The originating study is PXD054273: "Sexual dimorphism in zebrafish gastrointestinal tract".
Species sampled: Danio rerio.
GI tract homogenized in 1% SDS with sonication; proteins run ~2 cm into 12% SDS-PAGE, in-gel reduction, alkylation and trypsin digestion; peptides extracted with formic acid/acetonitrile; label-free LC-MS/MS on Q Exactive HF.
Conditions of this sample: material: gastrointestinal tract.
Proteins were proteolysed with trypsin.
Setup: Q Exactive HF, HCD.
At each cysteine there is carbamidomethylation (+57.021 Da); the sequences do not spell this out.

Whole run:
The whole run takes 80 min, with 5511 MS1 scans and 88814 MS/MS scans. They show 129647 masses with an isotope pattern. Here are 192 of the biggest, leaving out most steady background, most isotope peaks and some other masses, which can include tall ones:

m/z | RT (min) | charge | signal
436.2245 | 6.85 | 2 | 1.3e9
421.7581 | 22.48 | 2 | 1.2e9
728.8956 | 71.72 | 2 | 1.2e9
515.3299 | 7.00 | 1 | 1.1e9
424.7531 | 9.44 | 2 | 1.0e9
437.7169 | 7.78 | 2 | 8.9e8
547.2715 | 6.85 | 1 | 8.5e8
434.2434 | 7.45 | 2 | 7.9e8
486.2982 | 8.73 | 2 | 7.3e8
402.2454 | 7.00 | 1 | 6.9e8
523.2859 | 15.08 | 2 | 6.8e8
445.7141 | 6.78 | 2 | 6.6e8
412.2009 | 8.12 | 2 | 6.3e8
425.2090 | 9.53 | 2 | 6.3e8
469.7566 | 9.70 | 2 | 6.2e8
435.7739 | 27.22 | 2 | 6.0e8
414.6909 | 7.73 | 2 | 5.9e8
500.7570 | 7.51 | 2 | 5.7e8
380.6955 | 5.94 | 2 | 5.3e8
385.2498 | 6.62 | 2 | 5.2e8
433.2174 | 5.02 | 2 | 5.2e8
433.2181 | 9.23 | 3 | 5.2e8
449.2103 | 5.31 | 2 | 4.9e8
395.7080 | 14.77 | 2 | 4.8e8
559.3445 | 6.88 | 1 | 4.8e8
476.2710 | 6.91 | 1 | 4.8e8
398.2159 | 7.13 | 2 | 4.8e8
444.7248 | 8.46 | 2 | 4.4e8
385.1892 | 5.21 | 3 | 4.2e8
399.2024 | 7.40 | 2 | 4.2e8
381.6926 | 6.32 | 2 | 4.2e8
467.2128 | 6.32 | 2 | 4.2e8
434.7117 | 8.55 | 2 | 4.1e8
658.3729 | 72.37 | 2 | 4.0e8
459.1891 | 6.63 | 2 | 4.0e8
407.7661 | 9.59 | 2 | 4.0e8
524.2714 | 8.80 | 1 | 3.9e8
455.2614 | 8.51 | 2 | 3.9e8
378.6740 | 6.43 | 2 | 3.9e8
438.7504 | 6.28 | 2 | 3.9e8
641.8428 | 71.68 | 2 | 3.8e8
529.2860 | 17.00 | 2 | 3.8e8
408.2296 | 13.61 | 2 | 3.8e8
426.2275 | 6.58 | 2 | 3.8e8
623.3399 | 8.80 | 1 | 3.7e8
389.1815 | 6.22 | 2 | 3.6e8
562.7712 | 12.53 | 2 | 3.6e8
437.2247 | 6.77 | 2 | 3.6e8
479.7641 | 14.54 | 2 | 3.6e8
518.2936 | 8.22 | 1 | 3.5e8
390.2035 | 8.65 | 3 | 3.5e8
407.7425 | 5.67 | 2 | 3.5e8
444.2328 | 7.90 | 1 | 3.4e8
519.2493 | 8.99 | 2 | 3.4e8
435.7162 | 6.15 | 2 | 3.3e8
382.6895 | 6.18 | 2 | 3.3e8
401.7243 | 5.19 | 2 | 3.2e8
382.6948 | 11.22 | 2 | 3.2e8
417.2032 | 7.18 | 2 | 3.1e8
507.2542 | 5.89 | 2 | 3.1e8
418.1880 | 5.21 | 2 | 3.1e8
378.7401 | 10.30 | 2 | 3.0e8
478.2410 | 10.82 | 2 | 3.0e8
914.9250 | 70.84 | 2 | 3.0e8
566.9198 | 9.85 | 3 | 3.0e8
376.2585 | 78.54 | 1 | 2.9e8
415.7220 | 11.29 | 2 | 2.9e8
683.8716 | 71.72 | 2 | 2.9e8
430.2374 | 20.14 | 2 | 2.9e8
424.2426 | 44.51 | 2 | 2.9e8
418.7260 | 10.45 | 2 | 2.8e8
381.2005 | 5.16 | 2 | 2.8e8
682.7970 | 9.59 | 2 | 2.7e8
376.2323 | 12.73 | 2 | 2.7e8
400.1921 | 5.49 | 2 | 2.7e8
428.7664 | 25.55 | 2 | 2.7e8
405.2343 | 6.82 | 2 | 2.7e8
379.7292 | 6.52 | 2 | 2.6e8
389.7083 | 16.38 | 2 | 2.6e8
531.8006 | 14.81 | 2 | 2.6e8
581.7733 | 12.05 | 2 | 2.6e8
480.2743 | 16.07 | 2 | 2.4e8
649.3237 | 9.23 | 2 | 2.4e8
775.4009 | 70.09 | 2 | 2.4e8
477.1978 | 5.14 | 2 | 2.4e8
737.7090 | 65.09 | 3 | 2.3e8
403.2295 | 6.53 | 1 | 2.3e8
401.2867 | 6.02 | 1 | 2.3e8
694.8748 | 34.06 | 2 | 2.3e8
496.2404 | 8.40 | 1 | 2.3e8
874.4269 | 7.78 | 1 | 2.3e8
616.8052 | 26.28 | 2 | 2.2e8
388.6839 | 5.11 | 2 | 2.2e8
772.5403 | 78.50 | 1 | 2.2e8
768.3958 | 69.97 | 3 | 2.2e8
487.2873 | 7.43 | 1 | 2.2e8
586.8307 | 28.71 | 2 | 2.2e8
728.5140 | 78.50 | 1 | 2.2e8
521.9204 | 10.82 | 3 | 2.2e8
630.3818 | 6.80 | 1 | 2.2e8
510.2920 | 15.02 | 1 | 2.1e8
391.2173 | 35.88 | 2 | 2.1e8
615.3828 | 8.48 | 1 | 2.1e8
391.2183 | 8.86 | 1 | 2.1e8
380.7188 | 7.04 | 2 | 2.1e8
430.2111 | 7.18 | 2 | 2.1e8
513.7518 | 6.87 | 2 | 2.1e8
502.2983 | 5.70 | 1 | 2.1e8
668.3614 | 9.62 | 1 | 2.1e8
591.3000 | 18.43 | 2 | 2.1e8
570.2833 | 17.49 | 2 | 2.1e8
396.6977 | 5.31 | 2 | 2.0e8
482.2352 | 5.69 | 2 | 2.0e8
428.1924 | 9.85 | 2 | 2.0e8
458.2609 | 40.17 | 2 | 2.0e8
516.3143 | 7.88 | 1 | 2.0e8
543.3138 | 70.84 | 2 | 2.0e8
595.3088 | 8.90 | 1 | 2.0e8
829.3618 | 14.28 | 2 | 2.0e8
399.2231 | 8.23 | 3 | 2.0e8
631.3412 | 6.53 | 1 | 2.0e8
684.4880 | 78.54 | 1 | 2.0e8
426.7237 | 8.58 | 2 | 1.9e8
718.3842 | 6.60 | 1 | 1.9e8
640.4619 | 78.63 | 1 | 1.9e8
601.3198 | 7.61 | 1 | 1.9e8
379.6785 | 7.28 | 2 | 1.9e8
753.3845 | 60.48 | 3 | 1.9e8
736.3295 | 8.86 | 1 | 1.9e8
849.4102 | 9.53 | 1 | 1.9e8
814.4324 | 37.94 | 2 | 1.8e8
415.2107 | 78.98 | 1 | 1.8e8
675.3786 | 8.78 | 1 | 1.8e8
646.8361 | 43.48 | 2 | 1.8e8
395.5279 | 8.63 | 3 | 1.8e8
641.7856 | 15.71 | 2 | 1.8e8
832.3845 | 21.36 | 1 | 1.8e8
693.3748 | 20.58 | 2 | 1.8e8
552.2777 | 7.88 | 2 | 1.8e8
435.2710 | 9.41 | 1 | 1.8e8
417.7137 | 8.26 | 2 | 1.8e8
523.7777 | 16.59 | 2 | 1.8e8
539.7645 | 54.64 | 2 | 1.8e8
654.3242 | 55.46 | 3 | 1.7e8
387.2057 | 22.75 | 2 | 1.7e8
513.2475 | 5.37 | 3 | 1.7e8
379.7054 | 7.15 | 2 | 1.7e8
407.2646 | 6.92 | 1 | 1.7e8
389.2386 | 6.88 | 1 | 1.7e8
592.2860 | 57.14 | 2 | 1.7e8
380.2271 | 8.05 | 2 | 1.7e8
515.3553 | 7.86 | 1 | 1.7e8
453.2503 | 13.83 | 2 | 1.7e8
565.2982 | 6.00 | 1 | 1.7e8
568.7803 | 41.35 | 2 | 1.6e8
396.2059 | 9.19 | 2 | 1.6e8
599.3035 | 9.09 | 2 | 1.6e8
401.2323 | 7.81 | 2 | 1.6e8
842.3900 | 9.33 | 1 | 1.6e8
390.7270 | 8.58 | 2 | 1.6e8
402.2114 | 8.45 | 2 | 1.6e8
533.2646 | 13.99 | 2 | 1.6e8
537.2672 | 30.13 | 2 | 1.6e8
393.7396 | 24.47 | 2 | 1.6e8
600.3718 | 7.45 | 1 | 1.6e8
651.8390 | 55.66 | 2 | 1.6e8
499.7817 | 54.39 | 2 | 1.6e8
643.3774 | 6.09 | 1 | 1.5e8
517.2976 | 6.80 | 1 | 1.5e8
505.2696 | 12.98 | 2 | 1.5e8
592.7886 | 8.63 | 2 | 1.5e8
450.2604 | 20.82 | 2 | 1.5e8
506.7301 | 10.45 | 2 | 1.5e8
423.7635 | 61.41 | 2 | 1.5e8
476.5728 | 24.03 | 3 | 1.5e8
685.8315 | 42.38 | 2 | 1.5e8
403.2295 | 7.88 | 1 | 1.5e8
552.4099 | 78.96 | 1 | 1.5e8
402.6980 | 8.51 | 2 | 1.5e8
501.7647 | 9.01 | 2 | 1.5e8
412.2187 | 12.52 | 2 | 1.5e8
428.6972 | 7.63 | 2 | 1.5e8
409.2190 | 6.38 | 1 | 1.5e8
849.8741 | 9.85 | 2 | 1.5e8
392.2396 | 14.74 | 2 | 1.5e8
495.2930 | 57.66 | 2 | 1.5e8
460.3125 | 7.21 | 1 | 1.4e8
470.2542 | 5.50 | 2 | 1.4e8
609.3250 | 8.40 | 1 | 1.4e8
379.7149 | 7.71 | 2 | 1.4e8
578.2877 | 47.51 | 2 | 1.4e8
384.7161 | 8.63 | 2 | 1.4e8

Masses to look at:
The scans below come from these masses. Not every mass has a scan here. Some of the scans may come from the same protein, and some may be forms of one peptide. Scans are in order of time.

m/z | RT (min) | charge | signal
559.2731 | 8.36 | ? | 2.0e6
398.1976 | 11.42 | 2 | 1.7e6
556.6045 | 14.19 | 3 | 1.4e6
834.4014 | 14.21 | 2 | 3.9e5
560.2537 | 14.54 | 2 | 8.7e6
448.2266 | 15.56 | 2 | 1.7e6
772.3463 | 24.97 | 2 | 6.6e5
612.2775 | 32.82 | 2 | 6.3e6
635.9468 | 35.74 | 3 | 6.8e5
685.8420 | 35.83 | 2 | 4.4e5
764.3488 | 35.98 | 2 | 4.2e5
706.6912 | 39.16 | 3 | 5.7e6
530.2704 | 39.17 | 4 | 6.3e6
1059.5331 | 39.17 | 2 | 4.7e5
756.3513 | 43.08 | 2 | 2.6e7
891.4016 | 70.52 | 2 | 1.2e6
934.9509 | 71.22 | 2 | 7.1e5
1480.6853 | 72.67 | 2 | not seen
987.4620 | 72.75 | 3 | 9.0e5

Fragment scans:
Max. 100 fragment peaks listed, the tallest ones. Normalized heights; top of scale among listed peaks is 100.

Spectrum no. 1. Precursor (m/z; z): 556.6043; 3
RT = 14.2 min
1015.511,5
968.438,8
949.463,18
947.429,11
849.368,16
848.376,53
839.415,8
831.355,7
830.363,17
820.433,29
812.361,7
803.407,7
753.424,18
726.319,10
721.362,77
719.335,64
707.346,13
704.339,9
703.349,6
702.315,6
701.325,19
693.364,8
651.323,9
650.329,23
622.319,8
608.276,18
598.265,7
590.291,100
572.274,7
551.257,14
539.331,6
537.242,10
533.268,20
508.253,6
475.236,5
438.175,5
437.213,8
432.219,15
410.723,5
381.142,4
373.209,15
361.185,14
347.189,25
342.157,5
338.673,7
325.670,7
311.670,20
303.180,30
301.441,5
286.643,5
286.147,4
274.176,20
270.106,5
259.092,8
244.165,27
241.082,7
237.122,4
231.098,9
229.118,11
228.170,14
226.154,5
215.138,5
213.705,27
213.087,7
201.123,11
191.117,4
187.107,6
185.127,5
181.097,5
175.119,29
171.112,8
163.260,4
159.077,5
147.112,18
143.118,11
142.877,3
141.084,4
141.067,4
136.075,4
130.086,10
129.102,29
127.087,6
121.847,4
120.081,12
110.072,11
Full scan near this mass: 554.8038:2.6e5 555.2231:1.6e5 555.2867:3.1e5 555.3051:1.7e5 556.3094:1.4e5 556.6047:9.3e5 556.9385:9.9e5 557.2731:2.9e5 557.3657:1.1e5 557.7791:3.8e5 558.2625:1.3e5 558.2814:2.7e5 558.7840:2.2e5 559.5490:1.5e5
Peptide call: LGEHNVAVEEGTEQR
Reliability: firm, 99%
Fragment ions: 590.291 [y5], 721.362 [b7], 719.335 [y6], 848.376 [y7], 303.180 [y2], 175.119 [y1], 820.433 [b8], 650.329 [b6], 533.268 [y4], 701.325 [y6-H2O], 949.463 [b9], 830.363 [y7-H2O], 432.219 [y3], 551.257 [b5], 361.185 [b7++], 201.123 [VE-CO internal], 229.118 [VE internal], 143.118 [a2], 947.429 [y8], 110.072 [H immonium], 704.339 [b7-NH3], 231.098 [TE internal], 171.112 [b2], 693.364 [a7], 259.092 [EE internal], 437.213 [b4], 803.407 [b8-NH3], 213.087 [TE-H2O internal], 572.274 [y5-H2O], 831.355 [y7-NH3], 241.082 [EE-H2O internal], 325.670 [b6++], 702.315 [y6-NH3], 703.349 [b7-H2O], 286.643 [y5-H2O++], 159.077 [GT internal], 410.723 [b8++], 475.236 [b9++], 438.175 [GEHN internal], 286.147 [y2-NH3], 141.067 [GT-H2O internal]

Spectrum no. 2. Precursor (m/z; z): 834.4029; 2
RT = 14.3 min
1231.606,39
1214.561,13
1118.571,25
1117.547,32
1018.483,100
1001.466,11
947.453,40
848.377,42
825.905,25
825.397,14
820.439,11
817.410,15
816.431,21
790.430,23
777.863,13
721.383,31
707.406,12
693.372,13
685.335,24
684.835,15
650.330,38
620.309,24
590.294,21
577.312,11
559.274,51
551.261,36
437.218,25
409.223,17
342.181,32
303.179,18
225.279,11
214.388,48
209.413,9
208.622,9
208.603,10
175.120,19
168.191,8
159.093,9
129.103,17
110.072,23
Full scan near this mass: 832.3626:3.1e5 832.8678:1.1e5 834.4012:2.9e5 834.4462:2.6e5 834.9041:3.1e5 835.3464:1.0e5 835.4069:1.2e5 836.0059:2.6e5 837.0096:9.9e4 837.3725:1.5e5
Same neutral mass as scan 1, in a different charge state and at about the same time. Recurring here: that scan's b4, b5, b6, b8, y1, y2, y5 and y7.
Peptide call: LGEHNVAVEEGTEQR
Reliability: firm, 99%
Fragment ions: 1018.483 [y9], 559.274 [y10++], 848.377 [y7], 947.453 [y8], 1231.606 [y11], 650.330 [b6], 551.261 [b5], 1117.547 [y10], 437.218 [b4], 825.905 [prec-NH3++], 685.335 [y12++ iso1], 110.072 [H immonium], 590.294 [y5], 175.120 [y1], 303.179 [y2], 409.223 [a4], 684.835 [y12++], 825.397 [prec-H2O++], 777.863 [y14++], 1214.561 [y11-NH3], 1001.466 [y9-NH3], 820.439 [b8]

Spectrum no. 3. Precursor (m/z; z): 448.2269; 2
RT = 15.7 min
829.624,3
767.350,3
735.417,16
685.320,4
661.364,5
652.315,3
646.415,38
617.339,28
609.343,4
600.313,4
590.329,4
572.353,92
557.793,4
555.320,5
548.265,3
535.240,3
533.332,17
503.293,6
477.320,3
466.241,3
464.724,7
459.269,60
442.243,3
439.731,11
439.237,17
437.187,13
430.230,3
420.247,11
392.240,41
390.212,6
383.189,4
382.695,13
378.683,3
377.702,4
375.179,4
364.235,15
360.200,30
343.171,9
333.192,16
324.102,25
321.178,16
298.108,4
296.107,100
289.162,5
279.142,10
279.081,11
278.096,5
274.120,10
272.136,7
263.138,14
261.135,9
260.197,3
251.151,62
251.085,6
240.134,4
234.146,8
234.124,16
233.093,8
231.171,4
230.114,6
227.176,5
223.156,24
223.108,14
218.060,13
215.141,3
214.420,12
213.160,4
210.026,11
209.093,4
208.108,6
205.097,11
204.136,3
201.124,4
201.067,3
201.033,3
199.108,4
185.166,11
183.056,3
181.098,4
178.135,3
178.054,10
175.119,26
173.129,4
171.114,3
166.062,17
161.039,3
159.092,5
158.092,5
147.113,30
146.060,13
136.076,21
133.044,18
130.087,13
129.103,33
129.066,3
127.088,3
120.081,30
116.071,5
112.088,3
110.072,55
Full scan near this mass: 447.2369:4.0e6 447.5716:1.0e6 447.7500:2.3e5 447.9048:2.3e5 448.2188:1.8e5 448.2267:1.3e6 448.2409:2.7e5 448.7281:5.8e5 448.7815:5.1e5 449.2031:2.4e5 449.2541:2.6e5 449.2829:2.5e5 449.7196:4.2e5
Peptide call: CYLVANR
Reliability: firm, 99%
Fragment ions: 296.107 [a2], 572.353 [y5], 459.269 [y4], 360.200 [y3], 175.119 [y1], 324.102 [b2], 136.076 [Y immonium], 133.044 [a1], 735.417 [y6], 437.187 [b3], 343.171 [y3-NH3], 272.136 [y2-NH3], 289.162 [y2], 158.092 [y1-NH3], 442.243 [y4-NH3], 112.088 [R-NH3 immonium]

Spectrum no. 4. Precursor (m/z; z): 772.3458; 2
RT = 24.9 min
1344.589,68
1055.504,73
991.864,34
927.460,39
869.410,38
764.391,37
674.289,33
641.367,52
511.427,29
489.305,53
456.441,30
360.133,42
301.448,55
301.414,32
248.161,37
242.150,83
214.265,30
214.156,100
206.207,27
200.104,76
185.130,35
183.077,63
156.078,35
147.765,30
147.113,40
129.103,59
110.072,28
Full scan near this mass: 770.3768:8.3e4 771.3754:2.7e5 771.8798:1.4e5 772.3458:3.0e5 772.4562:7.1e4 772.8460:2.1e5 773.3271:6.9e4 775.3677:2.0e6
Peptide call: AQCEGAYGW(+31.99)QITK
Reliability: good, 85%
Fragment ions: 214.156 [QI-CO internal], 242.150 [QI internal], 200.104 [b2], 1055.504 [y9], 1344.589 [y11], 183.077 [b2-NH3], 129.103 [y1-H2O], 489.305 [y4], 360.133 [b3], 147.113 [y1], 927.460 [y7], 248.161 [y2], 764.391 [y6]

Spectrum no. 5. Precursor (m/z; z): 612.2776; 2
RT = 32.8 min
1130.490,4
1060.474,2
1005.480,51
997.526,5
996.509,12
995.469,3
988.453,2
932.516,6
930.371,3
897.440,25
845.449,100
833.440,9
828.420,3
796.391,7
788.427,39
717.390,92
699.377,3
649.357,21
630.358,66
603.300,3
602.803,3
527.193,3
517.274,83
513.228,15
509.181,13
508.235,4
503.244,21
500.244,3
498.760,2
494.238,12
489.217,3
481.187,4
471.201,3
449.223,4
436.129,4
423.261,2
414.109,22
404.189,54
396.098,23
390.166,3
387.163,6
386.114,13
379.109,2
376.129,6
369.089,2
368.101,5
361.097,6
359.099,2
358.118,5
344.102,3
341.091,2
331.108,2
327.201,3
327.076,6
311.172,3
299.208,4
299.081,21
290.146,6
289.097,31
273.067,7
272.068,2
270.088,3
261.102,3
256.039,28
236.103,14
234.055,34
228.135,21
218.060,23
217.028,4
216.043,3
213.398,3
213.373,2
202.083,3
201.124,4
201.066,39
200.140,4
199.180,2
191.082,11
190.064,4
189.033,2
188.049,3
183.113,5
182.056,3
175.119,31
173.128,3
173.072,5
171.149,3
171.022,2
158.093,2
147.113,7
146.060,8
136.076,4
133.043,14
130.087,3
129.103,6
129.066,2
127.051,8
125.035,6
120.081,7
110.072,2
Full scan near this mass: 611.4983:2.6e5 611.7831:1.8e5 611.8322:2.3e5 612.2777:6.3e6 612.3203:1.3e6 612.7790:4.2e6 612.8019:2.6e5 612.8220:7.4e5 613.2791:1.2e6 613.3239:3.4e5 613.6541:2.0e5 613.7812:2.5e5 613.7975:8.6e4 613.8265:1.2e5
Peptide call: W(+31.99)CGASLINDR
Reliability: good, 90%
Fragment ions: 845.449 [y8], 717.390 [y6], 517.274 [y4], 630.358 [y5], 404.189 [y3], 1005.480 [y9], 788.427 [y7], 289.097 [CGA internal], 175.119 [y1], 218.060 [CG internal], 503.244 [y9++], 228.135 [IN internal], 133.043 [C(cam) immonium], 494.238 [y9-H2O++], 191.082 [a1], 376.129 [CGAS internal], 290.146 [y2], 387.163 [y3-NH3], 361.097 [b2-H2O], 183.113 [SL-H2O internal], 200.140 [IN-CO internal], 201.124 [SL internal], 436.129 [b3], 190.064 [CG-CO internal], 699.377 [y6-H2O], 173.128 [SL-CO internal], 500.244 [y4-NH3], 828.420 [y8-NH3], 988.453 [y9-NH3], 129.066 [GA internal], 158.093 [y1-NH3], 379.109 [b2]

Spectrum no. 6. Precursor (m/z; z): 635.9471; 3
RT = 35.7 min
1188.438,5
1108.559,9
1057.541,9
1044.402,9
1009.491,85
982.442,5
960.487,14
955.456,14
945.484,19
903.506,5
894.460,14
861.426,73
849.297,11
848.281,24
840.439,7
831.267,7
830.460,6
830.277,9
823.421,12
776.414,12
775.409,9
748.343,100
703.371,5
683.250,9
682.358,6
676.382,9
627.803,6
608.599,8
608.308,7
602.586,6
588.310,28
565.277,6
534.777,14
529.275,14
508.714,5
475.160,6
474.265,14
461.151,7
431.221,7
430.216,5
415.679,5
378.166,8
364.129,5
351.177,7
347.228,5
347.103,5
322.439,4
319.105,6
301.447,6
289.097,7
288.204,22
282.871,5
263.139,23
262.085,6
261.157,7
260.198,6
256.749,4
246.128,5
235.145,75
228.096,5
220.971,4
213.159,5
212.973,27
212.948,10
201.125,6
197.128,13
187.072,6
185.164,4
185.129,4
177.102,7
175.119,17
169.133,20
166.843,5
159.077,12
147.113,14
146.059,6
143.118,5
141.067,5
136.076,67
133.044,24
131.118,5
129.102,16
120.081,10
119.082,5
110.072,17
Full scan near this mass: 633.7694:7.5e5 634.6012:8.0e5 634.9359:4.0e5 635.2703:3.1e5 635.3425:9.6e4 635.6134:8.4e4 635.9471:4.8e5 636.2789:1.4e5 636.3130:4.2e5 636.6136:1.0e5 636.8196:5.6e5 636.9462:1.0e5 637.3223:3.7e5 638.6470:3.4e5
Peptide call: DACQGDSGGPVICNGELR with an M+1 precursor
Reliability: firm, 99%
Fragment ions: 748.343 [y6], 861.426 [y7], 588.310 [y5], 133.044 [C(cam) immonium], 848.281 [b9], 288.204 [y2], 175.119 [y1], 474.265 [y4], 960.487 [y8], 529.275 [y9++], 159.077 [a2], 1044.402 [b11], 830.277 [b9-H2O], 1057.541 [y9], 831.267 [b9-NH3], 431.221 [y7++], 475.160 [b4], 319.105 [a3], 187.072 [b2], 347.103 [b3]

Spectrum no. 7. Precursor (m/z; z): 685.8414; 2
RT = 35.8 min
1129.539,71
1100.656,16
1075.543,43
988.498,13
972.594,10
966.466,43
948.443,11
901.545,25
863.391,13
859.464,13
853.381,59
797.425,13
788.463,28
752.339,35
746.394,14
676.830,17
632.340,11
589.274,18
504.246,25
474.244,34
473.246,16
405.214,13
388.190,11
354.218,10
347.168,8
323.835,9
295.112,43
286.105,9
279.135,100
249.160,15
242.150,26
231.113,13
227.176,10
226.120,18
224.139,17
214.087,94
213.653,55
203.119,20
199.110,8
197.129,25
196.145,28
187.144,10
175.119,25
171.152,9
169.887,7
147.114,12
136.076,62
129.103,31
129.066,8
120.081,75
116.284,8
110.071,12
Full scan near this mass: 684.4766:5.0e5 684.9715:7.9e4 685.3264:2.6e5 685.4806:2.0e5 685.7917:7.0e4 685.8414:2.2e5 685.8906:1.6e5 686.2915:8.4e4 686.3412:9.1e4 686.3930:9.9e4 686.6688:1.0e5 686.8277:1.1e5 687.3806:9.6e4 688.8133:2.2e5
Peptide call: QIYLTYDNGQR
Reliability: firm, 99%
Fragment ions: 1129.539 [y9], 136.076 [Y immonium], 853.381 [y7], 966.466 [y8], 752.339 [y6], 474.244 [y4], 242.150 [b2], 175.119 [y1], 589.274 [y5], 224.139 [b2-H2O], 676.830 [prec-H2O++], 405.214 [b3], 388.190 [b3-NH3]

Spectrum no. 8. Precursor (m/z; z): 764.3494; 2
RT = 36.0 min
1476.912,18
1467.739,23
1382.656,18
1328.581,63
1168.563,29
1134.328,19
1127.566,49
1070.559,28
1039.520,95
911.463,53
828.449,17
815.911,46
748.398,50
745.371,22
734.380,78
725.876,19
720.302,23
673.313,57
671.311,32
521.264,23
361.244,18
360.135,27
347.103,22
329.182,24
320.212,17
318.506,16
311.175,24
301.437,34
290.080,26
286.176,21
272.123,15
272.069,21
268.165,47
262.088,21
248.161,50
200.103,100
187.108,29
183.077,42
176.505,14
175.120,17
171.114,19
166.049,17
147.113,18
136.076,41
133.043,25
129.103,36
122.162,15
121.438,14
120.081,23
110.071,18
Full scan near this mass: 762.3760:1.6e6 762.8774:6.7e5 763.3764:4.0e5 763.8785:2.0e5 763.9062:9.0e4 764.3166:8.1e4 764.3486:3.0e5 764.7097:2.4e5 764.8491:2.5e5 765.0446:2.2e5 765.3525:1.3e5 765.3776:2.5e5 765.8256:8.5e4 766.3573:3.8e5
Against scan 4, this peptide measures about 15.99 Da lighter. Shared peaks include that scan's b2, b3, y1 and y2. Shifted by that mass: scan 4's y6 to 748.398, y7 to 911.463, y9 to 1039.520.
Peptide call: AQCEGAYGW(+15.99)QITK
Reliability: fair, 70%
Fragment ions: 200.103 [b2], 1039.520 [y9], 911.463 [y7], 748.398 [y6], 248.161 [y2], 183.077 [b2-NH3], 136.076 [Y immonium], 129.103 [y1-H2O], 1168.563 [y10], 360.135 [b3], 133.043 [C(cam) immonium], 347.103 [CEG internal], 147.113 [y1], 361.244 [y3]

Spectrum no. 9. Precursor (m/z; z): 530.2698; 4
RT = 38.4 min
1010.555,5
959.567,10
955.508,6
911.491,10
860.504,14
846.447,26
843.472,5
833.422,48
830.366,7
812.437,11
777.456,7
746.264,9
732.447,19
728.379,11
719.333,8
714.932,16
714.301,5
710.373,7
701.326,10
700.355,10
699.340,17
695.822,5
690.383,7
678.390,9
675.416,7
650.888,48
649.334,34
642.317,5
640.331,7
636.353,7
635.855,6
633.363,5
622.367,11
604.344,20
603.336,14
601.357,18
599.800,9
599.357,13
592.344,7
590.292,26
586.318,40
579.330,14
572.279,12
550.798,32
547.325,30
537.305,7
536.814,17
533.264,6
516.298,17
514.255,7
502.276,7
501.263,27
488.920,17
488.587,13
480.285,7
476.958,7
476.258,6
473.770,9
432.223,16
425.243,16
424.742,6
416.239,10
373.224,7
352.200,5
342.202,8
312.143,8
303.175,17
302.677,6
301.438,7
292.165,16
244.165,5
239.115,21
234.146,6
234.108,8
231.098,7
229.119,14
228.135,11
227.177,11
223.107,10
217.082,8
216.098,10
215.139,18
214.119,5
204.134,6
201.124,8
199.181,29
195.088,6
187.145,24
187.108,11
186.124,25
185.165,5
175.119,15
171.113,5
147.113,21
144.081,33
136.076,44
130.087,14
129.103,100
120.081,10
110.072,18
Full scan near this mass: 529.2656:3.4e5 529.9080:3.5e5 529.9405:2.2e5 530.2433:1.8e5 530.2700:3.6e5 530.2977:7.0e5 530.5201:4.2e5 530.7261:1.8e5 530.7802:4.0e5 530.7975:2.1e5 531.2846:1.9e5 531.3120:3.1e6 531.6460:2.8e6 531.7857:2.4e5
Compared with scan 2, this peptide measures about 450.26 Da heavier. Recurring here: scan 2's y1, y2 and y5.
Peptide call: LTVHLGEHNVAVEEGTEQR
Reliability: firm, 99%
Fragment ions: 586.318 [b11++], 550.798 [b10++], 501.263 [b9++], 590.292 [y5], 187.145 [a2], 215.139 [b2], 110.072 [H immonium], 303.175 [y2], 432.223 [y3], 175.119 [y1], 572.279 [y5-H2O], 701.326 [y6-H2O], 719.333 [y6], 636.353 [b12++ iso1], 830.366 [y7-H2O], 635.855 [b12++], 533.264 [y4]

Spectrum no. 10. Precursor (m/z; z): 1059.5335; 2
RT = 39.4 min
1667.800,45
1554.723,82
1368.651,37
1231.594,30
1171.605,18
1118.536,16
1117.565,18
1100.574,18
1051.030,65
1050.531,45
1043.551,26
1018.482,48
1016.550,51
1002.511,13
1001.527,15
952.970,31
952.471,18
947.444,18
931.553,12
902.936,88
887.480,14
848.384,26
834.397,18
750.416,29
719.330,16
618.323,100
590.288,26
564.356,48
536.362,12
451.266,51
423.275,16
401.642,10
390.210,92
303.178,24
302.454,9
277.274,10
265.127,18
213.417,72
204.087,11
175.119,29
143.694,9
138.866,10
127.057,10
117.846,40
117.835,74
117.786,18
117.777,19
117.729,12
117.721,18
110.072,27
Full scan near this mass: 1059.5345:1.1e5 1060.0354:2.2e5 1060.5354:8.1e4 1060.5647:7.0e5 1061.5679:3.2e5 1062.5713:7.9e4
The same neutral mass as scan 9, in a different charge state. Shared peaks include that scan's y1, y2, y5 and y6.
Peptide call: LTVHLGEHNVAVEEGTEQR
Reliability: firm, 99%
Fragment ions: 902.936 [y16++], 1554.723 [y14], 1051.030 [prec-NH3++], 451.266 [b4], 1018.482 [y9], 564.356 [b5], 1667.800 [y15], 1050.531 [prec-H2O++], 1368.651 [y12], 952.970 [y17++ iso1], 1231.594 [y11], 750.416 [b7], 175.119 [y1], 110.072 [H immonium], 590.288 [y5], 848.384 [y7], 303.178 [y2], 1117.565 [y10], 1100.574 [b10], 834.397 [y15++], 1171.605 [b11], 952.471 [y17++], 947.444 [y8], 719.330 [y6], 423.275 [a4], 1001.527 [b9], 887.480 [b8]

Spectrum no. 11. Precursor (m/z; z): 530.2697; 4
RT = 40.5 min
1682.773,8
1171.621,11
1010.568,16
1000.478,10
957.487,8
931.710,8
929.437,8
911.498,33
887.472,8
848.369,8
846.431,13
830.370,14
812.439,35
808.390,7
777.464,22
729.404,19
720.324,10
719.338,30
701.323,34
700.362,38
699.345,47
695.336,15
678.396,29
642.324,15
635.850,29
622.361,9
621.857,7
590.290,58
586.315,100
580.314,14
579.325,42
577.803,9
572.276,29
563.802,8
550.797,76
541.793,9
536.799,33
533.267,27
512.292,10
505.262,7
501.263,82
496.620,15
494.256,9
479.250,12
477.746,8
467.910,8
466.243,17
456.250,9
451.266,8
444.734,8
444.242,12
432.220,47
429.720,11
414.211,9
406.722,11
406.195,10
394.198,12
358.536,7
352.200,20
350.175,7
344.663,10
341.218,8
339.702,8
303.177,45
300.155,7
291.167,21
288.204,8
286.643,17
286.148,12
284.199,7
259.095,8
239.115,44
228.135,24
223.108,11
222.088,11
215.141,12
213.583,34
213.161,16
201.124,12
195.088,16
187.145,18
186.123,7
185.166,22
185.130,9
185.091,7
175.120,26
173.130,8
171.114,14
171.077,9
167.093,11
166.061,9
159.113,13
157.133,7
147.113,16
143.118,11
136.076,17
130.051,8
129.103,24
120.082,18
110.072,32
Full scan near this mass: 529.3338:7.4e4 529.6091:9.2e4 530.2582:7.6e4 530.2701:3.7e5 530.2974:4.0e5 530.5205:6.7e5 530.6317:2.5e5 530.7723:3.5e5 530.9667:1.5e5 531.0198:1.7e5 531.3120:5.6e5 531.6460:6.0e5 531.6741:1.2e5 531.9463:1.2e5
The same precursor as scan 9, but 2 min later. The peaks in common include scan 9's b11++, b12++, y1, y2, y3, y4, y5 and y6.
Peptide call: LTVHLGEHNVAVEEGTEQR
Reliability: firm, 99%
Fragment ions: 586.315 [b11++], 501.263 [b9++], 550.797 [b10++], 590.290 [y5], 432.220 [y3], 303.177 [y2], 700.362 [b13++], 701.323 [y6-H2O], 110.072 [H immonium], 719.338 [y6], 635.850 [b12++], 572.276 [y5-H2O], 533.267 [y4], 175.120 [y1], 187.145 [a2], 286.643 [y5-H2O++], 171.114 [LG internal], 830.370 [y7-H2O], 286.148 [y2-NH3], 215.141 [b2], 201.124 [TV internal], 444.242 [b8++], 1171.621 [b11], 143.118 [LG-CO internal], 1000.478 [y9-H2O], 414.211 [y3-H2O], 541.793 [b10-H2O++], 577.803 [b11-NH3++], 887.472 [b8], 848.369 [y7], 451.266 [b4], 173.130 [TV-CO internal], 259.095 [EE internal], 929.437 [y8-H2O], 300.155 [LGE internal]

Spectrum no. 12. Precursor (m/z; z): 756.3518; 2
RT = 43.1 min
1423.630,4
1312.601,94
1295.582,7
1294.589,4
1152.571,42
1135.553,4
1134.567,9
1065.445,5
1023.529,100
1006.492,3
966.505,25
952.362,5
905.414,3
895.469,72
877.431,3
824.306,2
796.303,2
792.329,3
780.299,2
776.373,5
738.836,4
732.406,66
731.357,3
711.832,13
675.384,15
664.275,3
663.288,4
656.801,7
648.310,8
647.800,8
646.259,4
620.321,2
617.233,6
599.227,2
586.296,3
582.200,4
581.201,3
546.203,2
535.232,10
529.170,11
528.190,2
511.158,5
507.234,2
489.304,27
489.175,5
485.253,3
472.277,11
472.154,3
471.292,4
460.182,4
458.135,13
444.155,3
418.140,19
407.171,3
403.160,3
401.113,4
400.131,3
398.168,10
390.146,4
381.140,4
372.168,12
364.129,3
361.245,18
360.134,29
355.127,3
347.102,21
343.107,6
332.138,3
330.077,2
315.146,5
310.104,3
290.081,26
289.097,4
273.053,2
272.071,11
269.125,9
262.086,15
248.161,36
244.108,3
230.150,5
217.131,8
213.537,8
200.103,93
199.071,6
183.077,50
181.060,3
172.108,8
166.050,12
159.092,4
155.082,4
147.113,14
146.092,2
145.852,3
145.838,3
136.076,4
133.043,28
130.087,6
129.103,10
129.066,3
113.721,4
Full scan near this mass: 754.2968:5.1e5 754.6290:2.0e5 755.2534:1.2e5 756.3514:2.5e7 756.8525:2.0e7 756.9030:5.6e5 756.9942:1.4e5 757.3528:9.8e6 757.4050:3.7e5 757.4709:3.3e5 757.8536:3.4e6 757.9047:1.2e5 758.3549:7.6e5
Compared with scan 4, this peptide measures about 31.99 Da lighter. Shared peaks include that scan's b2, b3, y1, y2 and y4. Moved by the same mass: that scan's y6 to 732.406, y7 to 895.469, y9 to 1023.529, y11 to 1312.601.
Peptide call: AQCEGAYGWQITK
Reliability: firm, 99%
Fragment ions: 1023.529 [y9], 1312.601 [y11], 200.103 [b2], 895.469 [y7], 732.406 [y6], 183.077 [b2-NH3], 1152.571 [y10], 248.161 [y2], 360.134 [b3], 133.043 [C(cam) immonium], 489.304 [y4], 290.081 [CE internal], 966.505 [y8], 347.102 [CEG internal], 418.140 [QCE internal], 361.245 [y3], 262.086 [CE-CO internal], 675.384 [y5], 147.113 [y1], 711.832 [y12-H2O++], 372.168 [GWQ internal], 272.071 [CE-H2O internal], 529.170 [b5-NH3], 472.277 [y4-NH3], 535.232 [YGWQ internal], 129.103 [y1-H2O], 1134.567 [y10-H2O], 172.108 [a2], 647.800 [y11-H2O++], 1295.582 [y11-NH3], 656.801 [y11++], 130.087 [y1-NH3], 617.233 [b6], 343.107 [b3-NH3], 230.150 [y2-H2O], 489.175 [b4], 315.146 [WQ internal], 1135.553 [y10-NH3], 471.292 [y4-H2O], 1423.630 [y12-NH3], 289.097 [QC internal], 136.076 [Y immonium], 159.092 [W immonium], 1294.589 [y11-H2O], 332.138 [a3], 485.253 [GWQI internal], 1006.492 [y9-NH3], 407.171 [YGW internal], 472.154 [b4-NH3], 400.131 [QCE-H2O internal], 244.108 [GW internal], 129.066 [GA internal], 599.227 [b6-H2O], 546.203 [b5], 528.190 [b5-H2O], 780.299 [b7]

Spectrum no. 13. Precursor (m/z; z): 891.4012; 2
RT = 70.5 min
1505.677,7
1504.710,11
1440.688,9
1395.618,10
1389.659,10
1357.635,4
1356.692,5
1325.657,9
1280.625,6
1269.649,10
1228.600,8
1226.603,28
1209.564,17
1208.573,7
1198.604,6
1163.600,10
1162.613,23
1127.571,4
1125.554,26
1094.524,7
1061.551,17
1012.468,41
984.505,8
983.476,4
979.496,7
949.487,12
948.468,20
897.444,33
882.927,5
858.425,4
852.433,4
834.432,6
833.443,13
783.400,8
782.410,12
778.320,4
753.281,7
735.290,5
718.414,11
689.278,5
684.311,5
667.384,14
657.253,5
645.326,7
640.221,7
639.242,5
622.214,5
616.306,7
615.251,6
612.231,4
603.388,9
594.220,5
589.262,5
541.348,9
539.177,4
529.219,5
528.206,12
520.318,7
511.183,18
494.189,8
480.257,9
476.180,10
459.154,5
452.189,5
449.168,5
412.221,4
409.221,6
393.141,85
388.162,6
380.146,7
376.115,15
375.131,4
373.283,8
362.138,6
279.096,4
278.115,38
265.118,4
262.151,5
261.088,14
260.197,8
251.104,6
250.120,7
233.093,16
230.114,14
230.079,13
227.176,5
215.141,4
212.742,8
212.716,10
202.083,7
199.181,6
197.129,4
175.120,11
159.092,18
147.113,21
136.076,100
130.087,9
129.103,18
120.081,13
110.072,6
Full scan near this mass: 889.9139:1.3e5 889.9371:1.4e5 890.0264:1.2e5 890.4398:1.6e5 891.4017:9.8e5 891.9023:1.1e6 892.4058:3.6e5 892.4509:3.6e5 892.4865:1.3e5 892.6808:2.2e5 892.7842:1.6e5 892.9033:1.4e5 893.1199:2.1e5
Peptide call: YNDYTLDN(+0.98)DFM(+15.99)LIK
Reliability: firm, 98%
Fragment ions: 136.076 [Y immonium], 393.141 [b3], 1012.468 [y8], 278.115 [b2], 897.444 [y7], 1226.603 [y10], 1125.554 [y9], 147.113 [y1], 948.468 [y8-CH4SO], 129.103 [y1-H2O], 1061.551 [y9-CH4SO], 1209.564 [y10-NH3], 376.115 [b3-NH3], 261.088 [b2-NH3], 667.384 [y5], 833.443 [y7-CH4SO], 230.079 [ND internal], 120.081 [F immonium], 782.410 [y6], 718.414 [y6-CH4SO], 1389.659 [y11], 130.087 [y1-NH3], 603.388 [y5-CH4SO], 1440.688 [y12-CH4SO], 1325.657 [y11-CH4SO], 494.189 [NDYT internal], 373.283 [y3], 260.197 [y2], 250.120 [a2], 380.146 [DYT internal], 202.083 [ND-CO internal], 640.221 [b5-NH3], 520.318 [y4], 251.104 [DY-CO internal], 199.181 [LI-CO internal], 362.138 [DYT-H2O internal], 639.242 [b5-H2O], 657.253 [b5], 227.176 [LI internal], 265.118 [YT internal], 197.129 [TL-H2O internal], 375.131 [b3-H2O], 215.141 [TL internal], 279.096 [DY internal], 539.177 [b4-NH3]

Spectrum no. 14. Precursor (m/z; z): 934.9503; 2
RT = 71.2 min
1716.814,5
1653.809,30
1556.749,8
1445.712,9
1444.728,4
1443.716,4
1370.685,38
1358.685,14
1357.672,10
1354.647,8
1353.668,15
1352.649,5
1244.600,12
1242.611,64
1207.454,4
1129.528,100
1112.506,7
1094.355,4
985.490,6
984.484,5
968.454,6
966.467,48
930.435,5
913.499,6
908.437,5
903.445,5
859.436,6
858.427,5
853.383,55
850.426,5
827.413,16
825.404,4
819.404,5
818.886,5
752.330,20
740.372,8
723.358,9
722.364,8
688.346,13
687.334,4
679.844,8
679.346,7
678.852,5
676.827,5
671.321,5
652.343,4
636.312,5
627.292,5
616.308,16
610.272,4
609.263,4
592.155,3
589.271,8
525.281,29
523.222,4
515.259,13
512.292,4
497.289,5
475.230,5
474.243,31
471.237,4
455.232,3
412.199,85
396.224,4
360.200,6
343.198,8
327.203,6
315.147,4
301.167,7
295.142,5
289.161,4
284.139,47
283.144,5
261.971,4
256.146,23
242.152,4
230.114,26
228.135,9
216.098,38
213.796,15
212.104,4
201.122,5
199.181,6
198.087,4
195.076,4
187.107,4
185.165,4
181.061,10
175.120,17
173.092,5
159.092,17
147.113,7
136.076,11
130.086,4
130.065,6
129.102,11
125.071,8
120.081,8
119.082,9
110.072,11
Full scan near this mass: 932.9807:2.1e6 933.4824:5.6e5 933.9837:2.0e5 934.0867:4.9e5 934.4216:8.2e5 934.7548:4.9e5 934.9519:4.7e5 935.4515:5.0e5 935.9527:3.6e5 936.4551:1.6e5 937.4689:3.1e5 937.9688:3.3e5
Compared with scan 7, this peptide measures about 498.22 Da heavier. Recurring here: that scan's y1, y4, y5, y6, y7, y8 and y9. Moved by the same mass: scan 7's b2 to 740.372 (b6 here), b3 to 903.445 (b7 here).
Peptide call: SQPWQIYLTYDNGQR
Reliability: firm, 99%
Fragment ions: 1129.528 [y9], 412.199 [QPW internal], 1242.611 [y10], 853.383 [y7], 966.467 [y8], 284.139 [PW internal], 1370.685 [y11], 216.098 [b2], 474.243 [y4], 1653.809 [y13], 525.281 [PWQI internal], 256.146 [PW-CO internal], 752.330 [y6], 159.092 [W immonium], 175.120 [y1], 827.413 [y13++], 1353.668 [y11-NH3], 688.346 [PWQIY internal], 136.076 [Y immonium], 723.358 [b6-NH3], 1556.749 [y12], 722.364 [b6-H2O], 589.271 [y5], 740.372 [b6], 1112.506 [y9-NH3], 360.200 [y3], 818.886 [y13-NH3++], 627.292 [b5], 295.142 [b3-H2O], 1352.649 [y11-H2O], 676.827 [y11-H2O++], 475.230 [y8-NH3++], 903.445 [b7], 610.272 [b5-NH3], 198.087 [b2-H2O], 242.152 [QI internal], 315.147 [WQ internal]

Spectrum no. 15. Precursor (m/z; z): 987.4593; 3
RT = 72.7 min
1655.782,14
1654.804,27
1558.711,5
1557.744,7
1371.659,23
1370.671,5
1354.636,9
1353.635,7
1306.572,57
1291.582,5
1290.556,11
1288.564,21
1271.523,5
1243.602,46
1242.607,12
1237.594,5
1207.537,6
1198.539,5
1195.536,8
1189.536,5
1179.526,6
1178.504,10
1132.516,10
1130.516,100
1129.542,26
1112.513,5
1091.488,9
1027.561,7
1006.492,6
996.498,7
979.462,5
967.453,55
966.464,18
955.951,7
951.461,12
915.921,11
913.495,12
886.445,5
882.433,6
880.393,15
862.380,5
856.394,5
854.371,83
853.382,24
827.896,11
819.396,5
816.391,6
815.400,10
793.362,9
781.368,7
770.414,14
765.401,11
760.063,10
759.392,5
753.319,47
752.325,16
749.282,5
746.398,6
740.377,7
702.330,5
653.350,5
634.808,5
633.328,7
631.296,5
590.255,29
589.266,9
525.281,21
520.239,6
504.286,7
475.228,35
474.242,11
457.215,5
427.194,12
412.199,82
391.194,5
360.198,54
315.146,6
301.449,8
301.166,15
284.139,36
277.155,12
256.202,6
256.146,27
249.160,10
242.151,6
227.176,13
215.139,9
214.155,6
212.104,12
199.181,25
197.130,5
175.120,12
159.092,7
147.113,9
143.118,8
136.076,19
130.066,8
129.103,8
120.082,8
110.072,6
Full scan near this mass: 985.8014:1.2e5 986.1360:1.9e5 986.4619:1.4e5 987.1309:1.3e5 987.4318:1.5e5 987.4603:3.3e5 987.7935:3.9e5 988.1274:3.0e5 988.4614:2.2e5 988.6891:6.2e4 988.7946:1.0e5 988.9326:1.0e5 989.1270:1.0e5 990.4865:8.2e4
Peptide call: IIGGYECSPNSQPWQIYLTYDN(+0.98)GQR
Reliability: firm, 99%
Fragment ions: 1130.516 [y9], 854.371 [y7], 412.199 [QPW internal], 1306.572 [b12], 967.453 [y8], 360.198 [y3], 753.319 [y6], 1243.602 [y10], 284.139 [PW internal], 475.228 [y4], 590.255 [y5], 256.146 [PW-CO internal], 1654.804 [y13], 199.181 [a2], 1371.659 [y11], 525.281 [PWQI internal], 1288.564 [b12-H2O], 136.076 [Y immonium], 880.393 [b8], 227.176 [b2], 212.104 [PN internal], 427.194 [PNSQ internal], 175.120 [y1], 277.155 [IY internal], 827.896 [y13++], 249.160 [IY-CO internal], 1091.488 [b10], 1354.636 [y11-NH3], 793.362 [b7], 215.139 [LT internal], 159.092 [W immonium], 1557.744 [y12], 633.328 [b6], 504.286 [b5], 214.155 [QI-CO internal], 242.151 [QI internal], 315.146 [WQ internal], 256.202 [a3], 862.380 [b8-H2O], 1112.513 [y9-H2O], 197.130 [LT-H2O internal], 457.215 [y4-H2O]

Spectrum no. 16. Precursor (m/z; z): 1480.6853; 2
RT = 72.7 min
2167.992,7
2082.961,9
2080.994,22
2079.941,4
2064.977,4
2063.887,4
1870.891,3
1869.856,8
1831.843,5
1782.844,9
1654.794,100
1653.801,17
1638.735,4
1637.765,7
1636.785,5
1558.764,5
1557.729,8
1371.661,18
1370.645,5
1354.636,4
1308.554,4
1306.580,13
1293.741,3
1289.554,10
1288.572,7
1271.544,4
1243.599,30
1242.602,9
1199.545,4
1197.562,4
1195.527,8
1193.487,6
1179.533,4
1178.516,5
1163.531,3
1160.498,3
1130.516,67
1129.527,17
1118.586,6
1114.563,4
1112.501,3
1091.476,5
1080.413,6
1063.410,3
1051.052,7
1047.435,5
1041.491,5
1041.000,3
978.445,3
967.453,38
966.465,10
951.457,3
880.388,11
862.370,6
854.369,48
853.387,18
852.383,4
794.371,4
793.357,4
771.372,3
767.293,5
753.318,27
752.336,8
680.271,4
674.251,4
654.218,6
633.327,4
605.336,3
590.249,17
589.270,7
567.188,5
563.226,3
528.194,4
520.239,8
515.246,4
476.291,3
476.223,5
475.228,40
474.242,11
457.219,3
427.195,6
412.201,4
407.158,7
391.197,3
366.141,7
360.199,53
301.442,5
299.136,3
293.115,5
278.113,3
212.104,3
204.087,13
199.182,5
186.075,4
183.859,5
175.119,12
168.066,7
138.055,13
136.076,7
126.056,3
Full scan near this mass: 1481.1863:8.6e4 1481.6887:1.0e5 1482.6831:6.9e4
The same neutral mass as scan 15, in a different charge state and at about the same time. The peaks in common include scan 15's y6, y7, y8, y9, y10, y11, y12 and y13.
Peptide call: IIGGYECSPNSQPWQIYLTYDN(+0.98)GQR
Reliability: firm, 99%
Fragment ions: 1654.794 [y13], 1130.516 [y9], 360.199 [y3], 854.369 [y7], 475.228 [y4], 967.453 [y8], 1243.599 [y10], 753.318 [y6], 2080.994 [y17], 1371.661 [y11], 590.249 [y5], 1306.580 [b12], 175.119 [y1], 880.388 [b8], 1289.554 [b12-NH3], 1782.844 [y14], 1557.729 [y12], 1869.856 [y15], 2167.992 [y18], 1637.765 [y13-NH3], 407.158 [GGYE internal], 1288.572 [b12-H2O], 136.076 [Y immonium], 427.195 [PNSQ internal], 862.370 [b8-H2O], 1178.516 [b11], 293.115 [YE internal], 1091.476 [b10], 1636.785 [y13-H2O], 199.182 [a2], 412.201 [QPW internal], 1354.636 [y11-NH3], 793.357 [b7], 633.327 [b6], 457.219 [y4-H2O], 391.197 [IGGY internal], 1041.000 [y17++], 212.104 [PN internal], 1160.498 [b11-H2O], 278.113 [GGY internal], 1112.501 [y9-H2O], 299.136 [SPN internal]

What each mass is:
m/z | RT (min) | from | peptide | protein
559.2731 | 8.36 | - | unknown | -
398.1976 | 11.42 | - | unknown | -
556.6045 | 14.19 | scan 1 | LGEHNVAVEEGTEQR | Zgc:92590 isoform X1 (A0AC58HGA1)
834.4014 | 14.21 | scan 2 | LGEHNVAVEEGTEQR | Zgc:92590 isoform X1 (A0AC58HGA1)
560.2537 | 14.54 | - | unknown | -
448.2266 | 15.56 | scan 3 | CYLVANR | Zgc:92590 isoform X1 (A0AC58HGA1)
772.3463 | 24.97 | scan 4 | AQCEGAYGW(+31.99)QITK | Zgc:92590 isoform X1 (A0AC58HGA1)
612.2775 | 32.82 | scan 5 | W(+31.99)CGASLINDR | Zgc:92590 isoform X1 (A0AC58HGA1)
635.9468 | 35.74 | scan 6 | DACQGDSGGPVICNGELR with an M+1 precursor | Zgc:92590 isoform X1 (A0AC58HGA1)
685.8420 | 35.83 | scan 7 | QIYLTYDNGQR | Zgc:92590 isoform X1 (A0AC58HGA1)
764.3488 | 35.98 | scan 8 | AQCEGAYGW(+15.99)QITK (uncertain) | Zgc:92590 isoform X1 (A0AC58HGA1), if the peptide is right
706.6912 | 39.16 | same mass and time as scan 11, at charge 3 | LTVHLGEHNVAVEEGTEQR | Zgc:92590 isoform X1 (A0AC58HGA1)
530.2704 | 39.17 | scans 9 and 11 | LTVHLGEHNVAVEEGTEQR | Zgc:92590 isoform X1 (A0AC58HGA1)
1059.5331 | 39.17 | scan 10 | LTVHLGEHNVAVEEGTEQR | Zgc:92590 isoform X1 (A0AC58HGA1)
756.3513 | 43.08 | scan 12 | AQCEGAYGWQITK | Zgc:92590 isoform X1 (A0AC58HGA1)
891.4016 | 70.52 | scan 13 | YNDYTLDN(+0.98)DFM(+15.99)LIK | Zgc:92590 isoform X1 (A0AC58HGA1)
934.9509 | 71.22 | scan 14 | SQPWQIYLTYDNGQR | Zgc:92590 isoform X1 (A0AC58HGA1)
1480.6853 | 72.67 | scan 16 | IIGGYECSPNSQPWQIYLTYDN(+0.98)GQR | Zgc:92590 isoform X1 (A0AC58HGA1)
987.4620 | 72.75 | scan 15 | IIGGYECSPNSQPWQIYLTYDN(+0.98)GQR | Zgc:92590 isoform X1 (A0AC58HGA1)

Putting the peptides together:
- Scans 1, 2, 3, 4, 5, 6, 7, 9, 10, 11, 12, 13, 14, 15 and 16: 10 peptides of Zgc:92590 isoform X1 (zgc:92590, A0AC58HGA1). These scans cover residues 21-55, 63-88, 100-113, 170-182 and 195-212 of its 247 residues. Scan 8 may belong here too.